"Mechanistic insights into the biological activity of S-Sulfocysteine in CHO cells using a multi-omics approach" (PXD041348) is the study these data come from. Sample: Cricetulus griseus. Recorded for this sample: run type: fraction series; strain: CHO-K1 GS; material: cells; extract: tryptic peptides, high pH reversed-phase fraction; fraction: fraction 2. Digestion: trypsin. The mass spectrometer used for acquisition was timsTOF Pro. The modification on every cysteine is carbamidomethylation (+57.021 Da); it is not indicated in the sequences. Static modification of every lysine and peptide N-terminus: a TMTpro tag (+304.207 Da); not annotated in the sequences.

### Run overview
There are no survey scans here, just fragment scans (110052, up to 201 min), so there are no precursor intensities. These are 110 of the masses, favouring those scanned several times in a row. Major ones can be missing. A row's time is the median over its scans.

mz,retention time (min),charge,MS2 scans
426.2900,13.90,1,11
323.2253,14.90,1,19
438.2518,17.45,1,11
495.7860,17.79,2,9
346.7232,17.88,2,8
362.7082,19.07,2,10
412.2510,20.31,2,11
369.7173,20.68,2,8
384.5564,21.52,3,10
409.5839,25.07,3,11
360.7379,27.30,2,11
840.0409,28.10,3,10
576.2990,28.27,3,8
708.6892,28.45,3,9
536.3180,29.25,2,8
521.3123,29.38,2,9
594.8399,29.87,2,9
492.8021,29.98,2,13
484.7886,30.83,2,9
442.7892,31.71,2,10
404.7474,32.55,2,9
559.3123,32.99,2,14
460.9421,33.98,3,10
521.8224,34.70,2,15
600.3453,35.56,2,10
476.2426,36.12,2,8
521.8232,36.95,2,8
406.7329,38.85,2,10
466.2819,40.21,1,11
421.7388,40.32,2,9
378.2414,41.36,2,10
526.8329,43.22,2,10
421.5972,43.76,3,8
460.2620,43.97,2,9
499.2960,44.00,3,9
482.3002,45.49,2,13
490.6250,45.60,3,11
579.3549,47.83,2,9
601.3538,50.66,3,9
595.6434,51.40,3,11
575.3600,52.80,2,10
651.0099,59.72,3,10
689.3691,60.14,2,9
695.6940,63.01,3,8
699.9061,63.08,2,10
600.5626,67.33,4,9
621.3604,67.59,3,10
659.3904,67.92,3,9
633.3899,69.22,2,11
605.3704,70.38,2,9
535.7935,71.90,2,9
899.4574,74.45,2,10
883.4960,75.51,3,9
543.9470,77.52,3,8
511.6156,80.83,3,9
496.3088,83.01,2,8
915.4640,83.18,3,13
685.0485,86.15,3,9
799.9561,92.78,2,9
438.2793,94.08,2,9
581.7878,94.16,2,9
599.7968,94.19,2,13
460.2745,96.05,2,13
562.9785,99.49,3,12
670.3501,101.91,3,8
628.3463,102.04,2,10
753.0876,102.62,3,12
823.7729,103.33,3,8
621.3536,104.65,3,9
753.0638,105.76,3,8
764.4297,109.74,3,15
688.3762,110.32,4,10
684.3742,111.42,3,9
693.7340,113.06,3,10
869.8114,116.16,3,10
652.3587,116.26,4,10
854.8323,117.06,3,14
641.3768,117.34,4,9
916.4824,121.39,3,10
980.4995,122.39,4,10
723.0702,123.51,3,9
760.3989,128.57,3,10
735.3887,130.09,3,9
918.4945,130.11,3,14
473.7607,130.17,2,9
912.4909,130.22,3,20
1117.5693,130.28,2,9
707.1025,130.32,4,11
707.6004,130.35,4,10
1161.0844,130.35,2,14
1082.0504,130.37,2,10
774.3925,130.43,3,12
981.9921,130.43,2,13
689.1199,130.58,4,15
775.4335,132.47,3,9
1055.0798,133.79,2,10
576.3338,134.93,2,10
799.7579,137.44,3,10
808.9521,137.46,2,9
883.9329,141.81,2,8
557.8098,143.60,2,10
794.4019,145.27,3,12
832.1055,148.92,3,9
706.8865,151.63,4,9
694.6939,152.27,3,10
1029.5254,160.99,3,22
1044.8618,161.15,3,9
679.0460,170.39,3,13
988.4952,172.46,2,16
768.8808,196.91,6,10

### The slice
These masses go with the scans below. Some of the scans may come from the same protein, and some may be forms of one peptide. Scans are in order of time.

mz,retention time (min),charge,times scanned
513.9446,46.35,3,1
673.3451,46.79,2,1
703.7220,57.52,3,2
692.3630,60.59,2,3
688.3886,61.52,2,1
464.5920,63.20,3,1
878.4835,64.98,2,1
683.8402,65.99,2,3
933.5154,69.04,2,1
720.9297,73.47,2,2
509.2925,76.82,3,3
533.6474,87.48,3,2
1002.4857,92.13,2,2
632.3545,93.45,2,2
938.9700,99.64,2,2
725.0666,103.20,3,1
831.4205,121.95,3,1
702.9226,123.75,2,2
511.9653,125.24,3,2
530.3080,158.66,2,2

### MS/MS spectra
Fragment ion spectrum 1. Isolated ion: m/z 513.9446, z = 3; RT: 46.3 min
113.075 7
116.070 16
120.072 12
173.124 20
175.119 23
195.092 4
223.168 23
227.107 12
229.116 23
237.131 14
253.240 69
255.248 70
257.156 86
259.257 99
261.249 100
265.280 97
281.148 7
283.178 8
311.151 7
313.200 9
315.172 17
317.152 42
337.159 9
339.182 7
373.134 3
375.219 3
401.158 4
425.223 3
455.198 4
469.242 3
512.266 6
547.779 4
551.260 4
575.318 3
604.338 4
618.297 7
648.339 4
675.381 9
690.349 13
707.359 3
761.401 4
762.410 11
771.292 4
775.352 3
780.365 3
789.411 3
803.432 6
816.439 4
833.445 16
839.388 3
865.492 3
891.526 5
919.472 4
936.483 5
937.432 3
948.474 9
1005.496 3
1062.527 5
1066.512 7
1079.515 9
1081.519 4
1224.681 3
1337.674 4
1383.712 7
Ion assignments:
257.156	y2-NH3+
175.119	y1+
833.445	y9+
690.349	b3-NH3+
762.410	y8+
948.474	y10+
675.381	y7+
1079.515	y11+
512.266	b7++
936.483	b6+
761.401	b4-NH3+
604.338	y6+
919.472	b6-NH3+
547.779	b8++
1005.496	b7-H2O+
575.318	b2-NH3+
Top candidate: RMDASASAATVR
Assignment confidence: 99%

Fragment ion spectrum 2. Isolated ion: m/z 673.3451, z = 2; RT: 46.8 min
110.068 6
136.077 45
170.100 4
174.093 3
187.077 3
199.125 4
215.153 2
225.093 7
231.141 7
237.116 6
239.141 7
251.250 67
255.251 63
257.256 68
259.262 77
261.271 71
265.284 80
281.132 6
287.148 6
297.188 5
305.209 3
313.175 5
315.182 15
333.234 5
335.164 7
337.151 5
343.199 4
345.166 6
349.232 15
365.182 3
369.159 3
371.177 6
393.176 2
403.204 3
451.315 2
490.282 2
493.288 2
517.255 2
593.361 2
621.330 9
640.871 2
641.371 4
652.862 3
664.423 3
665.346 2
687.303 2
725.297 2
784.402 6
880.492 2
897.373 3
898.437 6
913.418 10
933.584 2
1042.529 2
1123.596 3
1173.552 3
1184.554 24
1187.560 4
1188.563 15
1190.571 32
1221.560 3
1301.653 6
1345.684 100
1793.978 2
Ion assignments:
1345.684	precursor+
136.077	immonium Y
913.418	y8+
621.330	b3+
898.437	b5+
784.402	b4+
Top candidate: QGMYNATTR
Assignment confidence: 40%
Lower-ranked matches: none of these - 60%

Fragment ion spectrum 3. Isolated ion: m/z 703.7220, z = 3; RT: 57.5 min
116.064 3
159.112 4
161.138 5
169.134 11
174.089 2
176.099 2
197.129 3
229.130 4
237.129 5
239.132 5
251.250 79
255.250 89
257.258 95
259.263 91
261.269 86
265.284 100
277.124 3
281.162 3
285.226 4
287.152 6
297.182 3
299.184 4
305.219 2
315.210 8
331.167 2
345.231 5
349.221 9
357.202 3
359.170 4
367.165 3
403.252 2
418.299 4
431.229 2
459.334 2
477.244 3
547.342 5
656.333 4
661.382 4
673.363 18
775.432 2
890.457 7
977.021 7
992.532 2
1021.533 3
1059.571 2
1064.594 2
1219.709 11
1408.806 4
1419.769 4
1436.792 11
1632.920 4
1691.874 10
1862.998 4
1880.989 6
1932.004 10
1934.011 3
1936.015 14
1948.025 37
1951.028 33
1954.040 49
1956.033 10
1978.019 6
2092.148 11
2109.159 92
Ion assignments:
2109.159	precursor+
673.363	y6+
1219.709	y8+
1436.792	b7+
1691.874	y12+
890.457	b5+
547.342	b2+
661.382	b3+
1632.920	b9+
1408.806	a7+
359.170	y3-NH3+
656.333	y6-NH3+
418.299	b1+
1419.769	b7-NH3+
477.244	y4+
775.432	b4+
Top candidate: LENNDNKPVTNSR
Assignment confidence: 90%

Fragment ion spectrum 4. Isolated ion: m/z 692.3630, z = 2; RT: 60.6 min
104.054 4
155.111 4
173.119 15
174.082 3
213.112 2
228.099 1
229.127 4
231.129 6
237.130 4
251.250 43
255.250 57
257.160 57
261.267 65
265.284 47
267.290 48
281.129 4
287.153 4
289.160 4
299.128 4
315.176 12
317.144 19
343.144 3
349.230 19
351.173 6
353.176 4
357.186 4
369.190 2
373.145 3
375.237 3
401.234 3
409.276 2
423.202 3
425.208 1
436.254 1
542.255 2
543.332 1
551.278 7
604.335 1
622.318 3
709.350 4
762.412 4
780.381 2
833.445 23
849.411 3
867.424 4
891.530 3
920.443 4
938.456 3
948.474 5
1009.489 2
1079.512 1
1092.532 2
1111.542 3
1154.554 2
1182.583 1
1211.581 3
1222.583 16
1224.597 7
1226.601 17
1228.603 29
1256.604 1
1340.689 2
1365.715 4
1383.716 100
Relative to scan 1, this peptide measures about 156.10 Da lighter. Shared peaks include that scan's y6+, y8+, y9+ and y10+. Shifted by that mass: that scan's b6+ to 780.381 (b5+ here).
Ion assignments:
1383.716	precursor+
257.160	y2-NH3+
833.445	y9+
551.278	b2+
948.474	y10+
709.350	b4+
920.443	b7-H2O+
104.054	immonium M
762.412	y8+
867.424	b6+
938.456	b7+
622.318	b3+
375.237	y3+
849.411	b6-H2O+
1092.532	b9-H2O+
1009.489	b8+
780.381	b5+
436.254	b1+
604.335	y6+
Top candidate: MDASASAATVR
Assignment confidence: 99%

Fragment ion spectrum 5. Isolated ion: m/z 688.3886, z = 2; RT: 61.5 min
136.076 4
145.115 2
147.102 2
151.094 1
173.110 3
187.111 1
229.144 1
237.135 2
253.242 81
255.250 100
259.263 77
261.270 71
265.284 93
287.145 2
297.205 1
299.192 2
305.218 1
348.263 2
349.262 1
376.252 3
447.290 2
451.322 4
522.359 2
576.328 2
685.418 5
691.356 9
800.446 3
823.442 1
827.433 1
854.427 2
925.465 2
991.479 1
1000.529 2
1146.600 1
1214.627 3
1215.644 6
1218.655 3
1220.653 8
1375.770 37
Ion assignments:
1375.770	precursor+
691.356	b4+
685.418	y3+
451.322	y1+
136.076	immonium Y
376.252	b1+
800.446	y4+
854.427	b5+
576.328	b3+
925.465	b6+
348.263	a1+
447.290	b2+
1000.529	y6+
522.359	y2+
Top candidate: AAEDYAK
Assignment confidence: 85%
Lower-ranked matches: none of these - 15%

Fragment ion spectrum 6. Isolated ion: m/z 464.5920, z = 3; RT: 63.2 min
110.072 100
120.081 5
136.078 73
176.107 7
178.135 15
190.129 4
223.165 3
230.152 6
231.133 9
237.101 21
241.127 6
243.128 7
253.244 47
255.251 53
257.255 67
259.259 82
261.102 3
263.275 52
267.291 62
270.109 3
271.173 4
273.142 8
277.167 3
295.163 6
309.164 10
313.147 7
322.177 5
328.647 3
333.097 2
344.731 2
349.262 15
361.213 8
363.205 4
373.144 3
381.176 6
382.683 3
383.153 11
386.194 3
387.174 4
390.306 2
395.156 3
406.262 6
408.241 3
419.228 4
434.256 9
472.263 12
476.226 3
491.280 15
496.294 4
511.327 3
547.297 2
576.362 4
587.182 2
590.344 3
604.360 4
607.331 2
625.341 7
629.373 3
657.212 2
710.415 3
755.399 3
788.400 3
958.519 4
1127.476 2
Ion assignments:
110.072	immonium H
136.078	immonium Y
491.280	b2+
434.256	b1+
625.341	y5+
406.262	a1+
604.360	b3+
271.173	y2-NH3+
576.362	a3+
958.519	y8+
496.294	y4+
788.400	y6+
408.241	y3-NH3+
386.194	y6-NH3++
607.331	y5-H2O+
Top candidate: EGIYEAHIR
Assignment confidence: 95%

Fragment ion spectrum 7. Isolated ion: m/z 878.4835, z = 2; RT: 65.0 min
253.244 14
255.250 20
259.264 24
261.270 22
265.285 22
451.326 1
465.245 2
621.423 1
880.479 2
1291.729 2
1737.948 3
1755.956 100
Ion assignments:
1755.956	precursor+
465.245	b1+
1291.729	y9+
451.326	y1+
621.423	y3+
Top candidate: CPTSQQEGLK
Assignment confidence: 90%

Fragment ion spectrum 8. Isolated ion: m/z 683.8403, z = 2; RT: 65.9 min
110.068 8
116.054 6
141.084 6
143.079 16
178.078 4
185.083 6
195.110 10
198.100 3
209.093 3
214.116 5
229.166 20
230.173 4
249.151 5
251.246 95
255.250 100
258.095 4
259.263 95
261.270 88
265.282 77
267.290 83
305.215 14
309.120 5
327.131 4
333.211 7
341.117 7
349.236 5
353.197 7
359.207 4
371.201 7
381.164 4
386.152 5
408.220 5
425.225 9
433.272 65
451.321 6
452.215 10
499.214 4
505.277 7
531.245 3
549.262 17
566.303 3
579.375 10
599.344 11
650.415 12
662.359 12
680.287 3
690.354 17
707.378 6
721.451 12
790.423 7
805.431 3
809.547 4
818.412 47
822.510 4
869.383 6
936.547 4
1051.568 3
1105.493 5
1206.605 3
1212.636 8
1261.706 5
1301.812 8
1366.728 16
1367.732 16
Ion assignments: no ion series assigned
Top candidate: no confident match

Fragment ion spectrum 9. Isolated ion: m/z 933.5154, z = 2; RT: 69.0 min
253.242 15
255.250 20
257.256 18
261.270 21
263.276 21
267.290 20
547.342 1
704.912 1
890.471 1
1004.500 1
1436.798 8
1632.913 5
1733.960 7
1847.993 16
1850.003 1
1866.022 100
Compared with scan 3, the neutral mass is about 243.13 Da lighter. The peaks in common include that scan's b2+, b5+, b7+ and b9+.
Ion assignments:
1866.022	precursor+
1436.798	b7+
1733.960	b10+
1632.913	b9+
547.342	b2+
1004.500	b6+
890.471	b5+
Top candidate: LENNDNKPVTN
Assignment confidence: 90%

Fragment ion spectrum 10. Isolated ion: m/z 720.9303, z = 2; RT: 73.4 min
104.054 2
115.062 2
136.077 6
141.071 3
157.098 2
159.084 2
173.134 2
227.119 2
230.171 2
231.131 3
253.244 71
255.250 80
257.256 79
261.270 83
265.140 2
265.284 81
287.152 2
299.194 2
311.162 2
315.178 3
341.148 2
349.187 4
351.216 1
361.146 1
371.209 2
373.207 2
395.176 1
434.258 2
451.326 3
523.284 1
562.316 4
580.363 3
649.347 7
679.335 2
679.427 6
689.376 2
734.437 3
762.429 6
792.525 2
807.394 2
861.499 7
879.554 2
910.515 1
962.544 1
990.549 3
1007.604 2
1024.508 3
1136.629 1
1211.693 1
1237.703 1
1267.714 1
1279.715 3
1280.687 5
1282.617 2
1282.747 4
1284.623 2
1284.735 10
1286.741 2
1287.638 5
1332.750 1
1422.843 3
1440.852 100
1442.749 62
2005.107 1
Ion assignments:
1440.852	precursor+
861.499	b5+
649.347	b3+
679.427	y3+
762.429	b4+
562.316	b2+
580.363	y2+
734.437	a4+
990.549	b6+
451.326	y1+
434.258	b1+
792.525	y4+
879.554	y5+
1007.604	y6+
962.544	a6+
Top candidate: EQSIVEK
Assignment confidence: 90%

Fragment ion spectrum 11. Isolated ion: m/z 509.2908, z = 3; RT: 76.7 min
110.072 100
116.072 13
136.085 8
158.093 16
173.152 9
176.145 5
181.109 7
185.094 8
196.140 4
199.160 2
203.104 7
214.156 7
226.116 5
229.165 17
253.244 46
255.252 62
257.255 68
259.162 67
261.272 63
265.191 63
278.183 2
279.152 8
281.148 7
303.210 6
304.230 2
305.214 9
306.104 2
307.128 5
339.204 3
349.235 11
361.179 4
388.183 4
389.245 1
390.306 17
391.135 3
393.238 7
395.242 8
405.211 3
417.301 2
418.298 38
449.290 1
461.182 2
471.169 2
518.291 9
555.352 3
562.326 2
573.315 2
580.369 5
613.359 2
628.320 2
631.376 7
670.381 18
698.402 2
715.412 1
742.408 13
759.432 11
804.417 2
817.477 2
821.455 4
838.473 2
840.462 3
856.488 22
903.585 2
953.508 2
Ion assignments:
110.072	immonium H
418.298	b1+
856.488	y7+
670.381	b3+
390.306	a1+
158.093	y1-NH3+
742.408	y6-NH3+
759.432	y6+
518.291	y4+
305.214	tag ion
631.376	y5+
388.183	y3-NH3+
339.204	internal-PQL
405.211	y3+
555.352	b2+
278.183	b2++
953.508	y8-H2O+
613.359	y5-H2O+
838.473	y7-H2O+
Top candidate: IHDPQLLTER
Assignment confidence: 99%

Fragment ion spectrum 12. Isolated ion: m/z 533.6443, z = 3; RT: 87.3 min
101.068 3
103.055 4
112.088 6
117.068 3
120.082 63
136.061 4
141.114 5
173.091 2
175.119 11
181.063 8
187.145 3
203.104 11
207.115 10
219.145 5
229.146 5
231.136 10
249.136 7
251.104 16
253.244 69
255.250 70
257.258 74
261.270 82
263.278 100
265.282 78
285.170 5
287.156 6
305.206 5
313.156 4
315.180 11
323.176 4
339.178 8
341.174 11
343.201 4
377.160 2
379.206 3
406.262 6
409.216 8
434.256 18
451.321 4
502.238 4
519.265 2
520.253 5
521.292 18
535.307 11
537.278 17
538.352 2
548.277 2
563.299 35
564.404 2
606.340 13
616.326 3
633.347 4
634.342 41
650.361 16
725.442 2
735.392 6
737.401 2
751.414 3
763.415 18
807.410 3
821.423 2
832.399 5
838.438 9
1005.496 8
Ion assignments:
763.415	b4+
521.292	b2+
406.262	b1+
451.321	y1+
538.352	y2+
Top candidate: TDLEIANSK
Assignment confidence: 90%

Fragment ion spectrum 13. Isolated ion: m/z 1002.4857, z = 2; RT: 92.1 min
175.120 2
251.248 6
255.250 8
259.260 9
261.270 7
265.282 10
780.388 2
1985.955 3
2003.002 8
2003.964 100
Ion assignments:
2003.964	precursor+
175.120	y1+
780.388	b4+
Top candidate: QMTDSPGGFELSSSTR
Assignment confidence: 60%
Lower-ranked matches: none of these - 40%

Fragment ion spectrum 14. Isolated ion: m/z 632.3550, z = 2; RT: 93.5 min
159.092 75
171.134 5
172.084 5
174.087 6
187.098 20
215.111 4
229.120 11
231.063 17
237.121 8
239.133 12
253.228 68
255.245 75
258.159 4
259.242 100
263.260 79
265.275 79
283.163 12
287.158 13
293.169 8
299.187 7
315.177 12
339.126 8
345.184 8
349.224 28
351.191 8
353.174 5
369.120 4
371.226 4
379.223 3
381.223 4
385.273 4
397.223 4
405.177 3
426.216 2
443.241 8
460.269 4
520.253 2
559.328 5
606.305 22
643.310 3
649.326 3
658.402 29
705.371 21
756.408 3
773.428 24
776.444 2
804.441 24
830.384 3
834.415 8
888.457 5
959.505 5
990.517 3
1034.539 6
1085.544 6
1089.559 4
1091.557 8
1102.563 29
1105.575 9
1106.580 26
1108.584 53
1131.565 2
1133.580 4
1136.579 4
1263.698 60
Ion assignments:
159.092	immonium W
1263.698	precursor+
658.402	y5+
804.441	b5+
773.428	y6+
606.305	b3+
705.371	b4+
443.241	y3-NH3+
559.328	y4+
888.457	y7+
460.269	y3+
756.408	y6-NH3+
990.517	b6+
776.444	a5+
Top candidate: ADDVVWVR
Assignment confidence: 99%

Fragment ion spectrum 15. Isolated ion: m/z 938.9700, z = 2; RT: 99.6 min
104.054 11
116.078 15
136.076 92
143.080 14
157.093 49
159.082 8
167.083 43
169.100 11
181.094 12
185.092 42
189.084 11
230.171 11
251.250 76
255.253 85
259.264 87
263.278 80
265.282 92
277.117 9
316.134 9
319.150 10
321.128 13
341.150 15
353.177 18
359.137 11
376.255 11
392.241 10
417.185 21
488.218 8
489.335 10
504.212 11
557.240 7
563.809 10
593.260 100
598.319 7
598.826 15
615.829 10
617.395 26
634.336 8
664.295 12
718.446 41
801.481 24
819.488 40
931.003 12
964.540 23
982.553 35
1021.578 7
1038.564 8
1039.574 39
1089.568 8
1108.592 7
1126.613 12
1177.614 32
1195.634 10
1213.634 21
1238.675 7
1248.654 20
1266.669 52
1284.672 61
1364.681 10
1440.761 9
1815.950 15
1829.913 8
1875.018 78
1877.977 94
Ion assignments:
593.260	y6+
136.076	immonium Y
1284.672	b10+
1266.669	b10-H2O+
718.446	b4+
819.488	b5+
1039.574	b7+
982.553	b6+
617.395	b3+
801.481	b5-H2O+
964.540	b6-H2O+
1213.634	b9+
664.295	y7+
1126.613	b8+
104.054	immonium M
376.255	b1+
504.212	internal-PSMTS
489.335	b2+
1195.634	b9-H2O+
316.134	internal-PSM
1021.578	b7-H2O+
1108.592	b8-H2O+
Top candidate: ALQTTYGSSAPSMTSA
Assignment confidence: 99%

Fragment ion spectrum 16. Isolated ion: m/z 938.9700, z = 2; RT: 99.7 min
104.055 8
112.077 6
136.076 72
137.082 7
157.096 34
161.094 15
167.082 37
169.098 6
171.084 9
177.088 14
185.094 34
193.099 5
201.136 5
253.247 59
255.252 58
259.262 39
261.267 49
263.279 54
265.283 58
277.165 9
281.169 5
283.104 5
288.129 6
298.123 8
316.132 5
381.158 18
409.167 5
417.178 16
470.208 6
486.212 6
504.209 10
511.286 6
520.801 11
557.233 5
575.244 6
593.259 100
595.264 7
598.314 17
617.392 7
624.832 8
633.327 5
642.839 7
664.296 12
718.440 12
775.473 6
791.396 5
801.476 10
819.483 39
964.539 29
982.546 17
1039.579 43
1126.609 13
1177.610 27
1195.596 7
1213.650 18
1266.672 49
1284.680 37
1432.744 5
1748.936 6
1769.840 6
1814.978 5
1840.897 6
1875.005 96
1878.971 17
Same precursor as scan 15 and at about the same time. The peaks in common include scan 15's b5+, b6+, b7+, b8+, b9+, b10+, y6+ and y7+.
Ion assignments:
593.259	y6+
136.076	immonium Y
1266.672	b10-H2O+
1039.579	b7+
819.483	b5+
1284.680	b10+
964.539	b6-H2O+
1213.650	b9+
982.546	b6+
417.178	internal-PSMT
177.088	y2+
1126.609	b8+
718.440	b4+
664.296	y7+
801.476	b5-H2O+
504.209	internal-PSMTS
298.123	internal-PSM-H2O
104.055	immonium M
617.392	b3+
1769.840	b15-H2O+
575.244	y6-H2O+
316.132	internal-PSM
409.167	y4+
Top candidate: ALQTTYGSSAPSMTSA
Assignment confidence: 99%

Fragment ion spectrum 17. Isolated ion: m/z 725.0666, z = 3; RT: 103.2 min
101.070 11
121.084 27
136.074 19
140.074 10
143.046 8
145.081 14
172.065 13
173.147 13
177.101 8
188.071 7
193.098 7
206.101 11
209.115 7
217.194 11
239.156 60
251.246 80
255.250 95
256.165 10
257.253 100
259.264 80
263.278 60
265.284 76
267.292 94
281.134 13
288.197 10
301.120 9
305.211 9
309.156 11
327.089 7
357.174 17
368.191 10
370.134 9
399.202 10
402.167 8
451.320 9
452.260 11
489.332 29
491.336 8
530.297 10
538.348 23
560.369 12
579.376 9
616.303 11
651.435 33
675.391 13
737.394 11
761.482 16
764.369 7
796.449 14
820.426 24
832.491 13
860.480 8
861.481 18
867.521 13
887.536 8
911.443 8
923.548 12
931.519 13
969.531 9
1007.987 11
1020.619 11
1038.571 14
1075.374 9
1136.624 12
Ion assignments:
651.435	y3+
489.332	b2+
538.348	y2+
1038.571	y7+
931.519	b7+
867.521	y5+
675.391	b4+
560.369	b3+
101.070	immonium Q
305.211	tag ion
451.320	y1+
860.480	b6+
Top candidate: AIADGQAGFGNDTLSK
Assignment confidence: 90%

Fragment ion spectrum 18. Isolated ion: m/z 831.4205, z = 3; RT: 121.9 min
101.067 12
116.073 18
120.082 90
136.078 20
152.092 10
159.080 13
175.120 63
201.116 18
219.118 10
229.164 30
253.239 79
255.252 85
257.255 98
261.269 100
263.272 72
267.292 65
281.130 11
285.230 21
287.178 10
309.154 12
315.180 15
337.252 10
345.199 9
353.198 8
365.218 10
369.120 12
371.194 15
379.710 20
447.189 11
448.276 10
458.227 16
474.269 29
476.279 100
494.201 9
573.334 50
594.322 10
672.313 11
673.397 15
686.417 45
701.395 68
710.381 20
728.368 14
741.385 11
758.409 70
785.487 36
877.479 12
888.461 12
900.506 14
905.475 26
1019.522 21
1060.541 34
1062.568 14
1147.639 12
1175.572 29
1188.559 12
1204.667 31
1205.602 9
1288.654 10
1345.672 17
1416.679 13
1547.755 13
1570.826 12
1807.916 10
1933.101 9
Ion assignments:
476.279	b2+
120.082	immonium F
758.409	b5+
701.395	b4+
175.120	y1+
573.334	b3+
686.417	y6+
785.487	y7+
1060.541	y9+
474.269	y4+
1175.572	y10+
905.475	b6+
1019.522	b7+
1345.672	y12+
673.397	a4+
728.368	y13-H2O++
900.506	y8+
877.479	a6+
888.461	b6-NH3+
672.313	internal-PQGFNQ
741.385	b5-NH3+
448.276	a2+
1288.654	y11+
Top candidate: GNPQGFNQGLDCDVIVAEVR
Assignment confidence: 99%

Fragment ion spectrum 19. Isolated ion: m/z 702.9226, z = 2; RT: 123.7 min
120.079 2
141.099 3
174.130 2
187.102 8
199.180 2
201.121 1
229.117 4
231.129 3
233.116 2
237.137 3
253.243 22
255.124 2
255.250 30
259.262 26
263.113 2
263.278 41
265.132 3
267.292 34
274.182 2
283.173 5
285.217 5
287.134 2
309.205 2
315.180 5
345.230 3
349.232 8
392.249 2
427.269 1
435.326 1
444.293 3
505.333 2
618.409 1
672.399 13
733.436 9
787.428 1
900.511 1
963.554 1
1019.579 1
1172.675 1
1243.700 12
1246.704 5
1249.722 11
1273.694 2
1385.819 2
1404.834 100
Ion assignments:
1404.834	precursor+
672.399	y6+
733.436	b4+
444.293	y4+
505.333	b2+
392.249	b1+
274.182	y2+
618.409	b3+
427.269	y4-NH3+
787.428	y7+
900.511	y8+
Top candidate: SIIDVEGIVR
Assignment confidence: 85%
Lower-ranked matches: none of these - 15%

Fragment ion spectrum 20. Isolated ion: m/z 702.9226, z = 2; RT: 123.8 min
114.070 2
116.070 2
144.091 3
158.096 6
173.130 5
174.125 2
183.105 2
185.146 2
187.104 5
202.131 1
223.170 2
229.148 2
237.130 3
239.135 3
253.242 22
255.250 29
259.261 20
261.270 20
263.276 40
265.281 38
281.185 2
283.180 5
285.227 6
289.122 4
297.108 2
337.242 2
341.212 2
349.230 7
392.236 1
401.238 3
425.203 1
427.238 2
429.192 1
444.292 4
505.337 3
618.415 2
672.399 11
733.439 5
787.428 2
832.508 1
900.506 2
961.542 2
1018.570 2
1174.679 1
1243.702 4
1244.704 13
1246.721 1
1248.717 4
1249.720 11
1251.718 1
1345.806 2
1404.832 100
The same precursor as scan 19 and at about the same time. Shared peaks include that scan's b2+, b3+, b4+, y4+, y6+, y7+ and y8+.
Ion assignments:
1404.832	precursor+
672.399	y6+
733.439	b4+
444.292	y4+
505.337	b2+
900.506	y8+
1018.570	b7+
787.428	y7+
961.542	b6+
618.415	b3+
832.508	b5+
Top candidate: SIIDVEGIVR
Assignment confidence: 85%
Lower-ranked matches: none of these - 15%

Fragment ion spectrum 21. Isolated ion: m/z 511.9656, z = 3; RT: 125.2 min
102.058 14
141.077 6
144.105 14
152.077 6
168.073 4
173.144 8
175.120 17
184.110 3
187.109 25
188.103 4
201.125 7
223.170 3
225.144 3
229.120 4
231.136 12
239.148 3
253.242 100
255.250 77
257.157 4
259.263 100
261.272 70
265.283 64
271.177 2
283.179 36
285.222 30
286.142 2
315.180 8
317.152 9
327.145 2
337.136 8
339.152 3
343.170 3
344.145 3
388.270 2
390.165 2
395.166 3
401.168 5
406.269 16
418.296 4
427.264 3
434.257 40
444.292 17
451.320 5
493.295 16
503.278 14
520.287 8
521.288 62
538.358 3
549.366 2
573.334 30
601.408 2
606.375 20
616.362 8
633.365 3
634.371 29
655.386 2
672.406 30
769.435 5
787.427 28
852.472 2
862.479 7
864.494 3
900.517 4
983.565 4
Relative to scan 19, the neutral mass is about 129.04 Da heavier. Shared peaks include scan 19's y4+, y6+, y7+ and y8+. Moved by the same mass: that scan's b1+ to 521.288 (b2+ here), b2+ to 634.371 (b3+ here), b4+ to 862.479 (b5+ here).
Ion assignments:
521.288	b2+
434.257	b1+
573.334	y5+
672.406	y6+
634.371	b3+
787.427	y7+
606.375	a3+
175.120	y1+
444.292	y4+
493.295	a2+
503.278	b2-H2O+
616.362	b3-H2O+
862.479	b5+
401.168	internal-DVEG
257.157	y2-NH3+
900.517	y8+
344.145	internal-DVE
427.264	y4-NH3+
655.386	y6-NH3+
Top candidate: ESIIDVEGIVR
Assignment confidence: 99%

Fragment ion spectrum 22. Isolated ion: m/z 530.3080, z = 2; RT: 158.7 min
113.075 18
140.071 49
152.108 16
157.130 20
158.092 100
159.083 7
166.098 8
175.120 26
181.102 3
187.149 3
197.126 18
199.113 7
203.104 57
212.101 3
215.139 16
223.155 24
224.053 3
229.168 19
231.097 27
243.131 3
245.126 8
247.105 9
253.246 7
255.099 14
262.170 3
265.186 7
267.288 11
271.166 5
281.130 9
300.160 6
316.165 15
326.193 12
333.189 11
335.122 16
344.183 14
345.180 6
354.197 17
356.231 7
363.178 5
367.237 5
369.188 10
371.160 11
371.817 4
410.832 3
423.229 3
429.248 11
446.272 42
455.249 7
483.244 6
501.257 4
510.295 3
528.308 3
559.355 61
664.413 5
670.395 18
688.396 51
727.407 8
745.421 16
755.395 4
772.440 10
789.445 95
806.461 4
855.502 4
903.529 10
Ion assignments: no ion series assigned
Top candidate: unassigned

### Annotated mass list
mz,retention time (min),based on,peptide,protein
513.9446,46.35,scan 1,RMDASASAATVR,Aflatoxin B1 aldehyde reductase member 2 isoform X2 (A0A8C2M8R7)
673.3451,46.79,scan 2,QGMYNATTR (only a guess),"Aflatoxin B1 aldehyde reductase member 2 isoform X2 (A0A8C2M8R7), if the peptide is right"
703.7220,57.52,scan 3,LENNDNKPVTNSR,Ythdf3
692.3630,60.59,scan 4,MDASASAATVR,Aflatoxin B1 aldehyde reductase member 2 isoform X2 (A0A8C2M8R7)
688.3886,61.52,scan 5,AAEDYAK,Dars1
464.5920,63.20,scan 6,EGIYEAHIR,Clcn3
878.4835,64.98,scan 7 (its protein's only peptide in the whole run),CPTSQQEGLK,Col16a1 (rests on one peptide)
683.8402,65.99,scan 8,no label,-
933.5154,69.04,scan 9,LENNDNKPVTN,Ythdf3
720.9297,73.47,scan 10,EQSIVEK,Sal-like protein 2 (A0A061IJY8)
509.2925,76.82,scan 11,IHDPQLLTER,Dars1
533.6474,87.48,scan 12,TDLEIANSK,Pik3c2a
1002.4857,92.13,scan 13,QMTDSPGGFELSSSTR (uncertain),"Pik3c2a, if the peptide is right"
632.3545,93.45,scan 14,ADDVVWVR,Dars1
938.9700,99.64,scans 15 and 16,ALQTTYGSSAPSMTSA,Aflatoxin B1 aldehyde reductase member 2 isoform X2 (A0A8C2M8R7)
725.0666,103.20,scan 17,AIADGQAGFGNDTLSK,Ythdf3
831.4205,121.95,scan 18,GNPQGFNQGLDCDVIVAEVR,Sal-like protein 2 (A0A061IJY8)
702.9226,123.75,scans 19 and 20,SIIDVEGIVR,Dars1
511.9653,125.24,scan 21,ESIIDVEGIVR,Dars1
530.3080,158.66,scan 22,no label,-

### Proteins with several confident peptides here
- Scans 1, 4, 15 and 16: 3 peptides of Aflatoxin B1 aldehyde reductase member 2 isoform X2 (LOC100751755, A0A8C2M8R7). These scans cover residues 58-69 and 287-302 of its 367 residues. Scan 2 may belong here too.
- Scans 3, 9 and 17: 3 peptides of YTH domain-containing family protein (Ythdf3, A0A8C2MZM3). These scans cover residues 165-180 and 521-533 of its 585 residues.
- Scans 5, 11, 14, 19, 20 and 21: 5 peptides of Aspartate--tRNA ligase, cytoplasmic (Dars1, A0A8C2N5R4). These scans cover residues 20-26, 56-63, 111-121 and 432-441 of its 501 residues.
- Scans 10 and 18: 2 peptides of Sal-like protein 2 (H671_1g2258, A0A061IJY8). These scans cover residues 1124-1130 and 1356-1375 of its 1447 residues.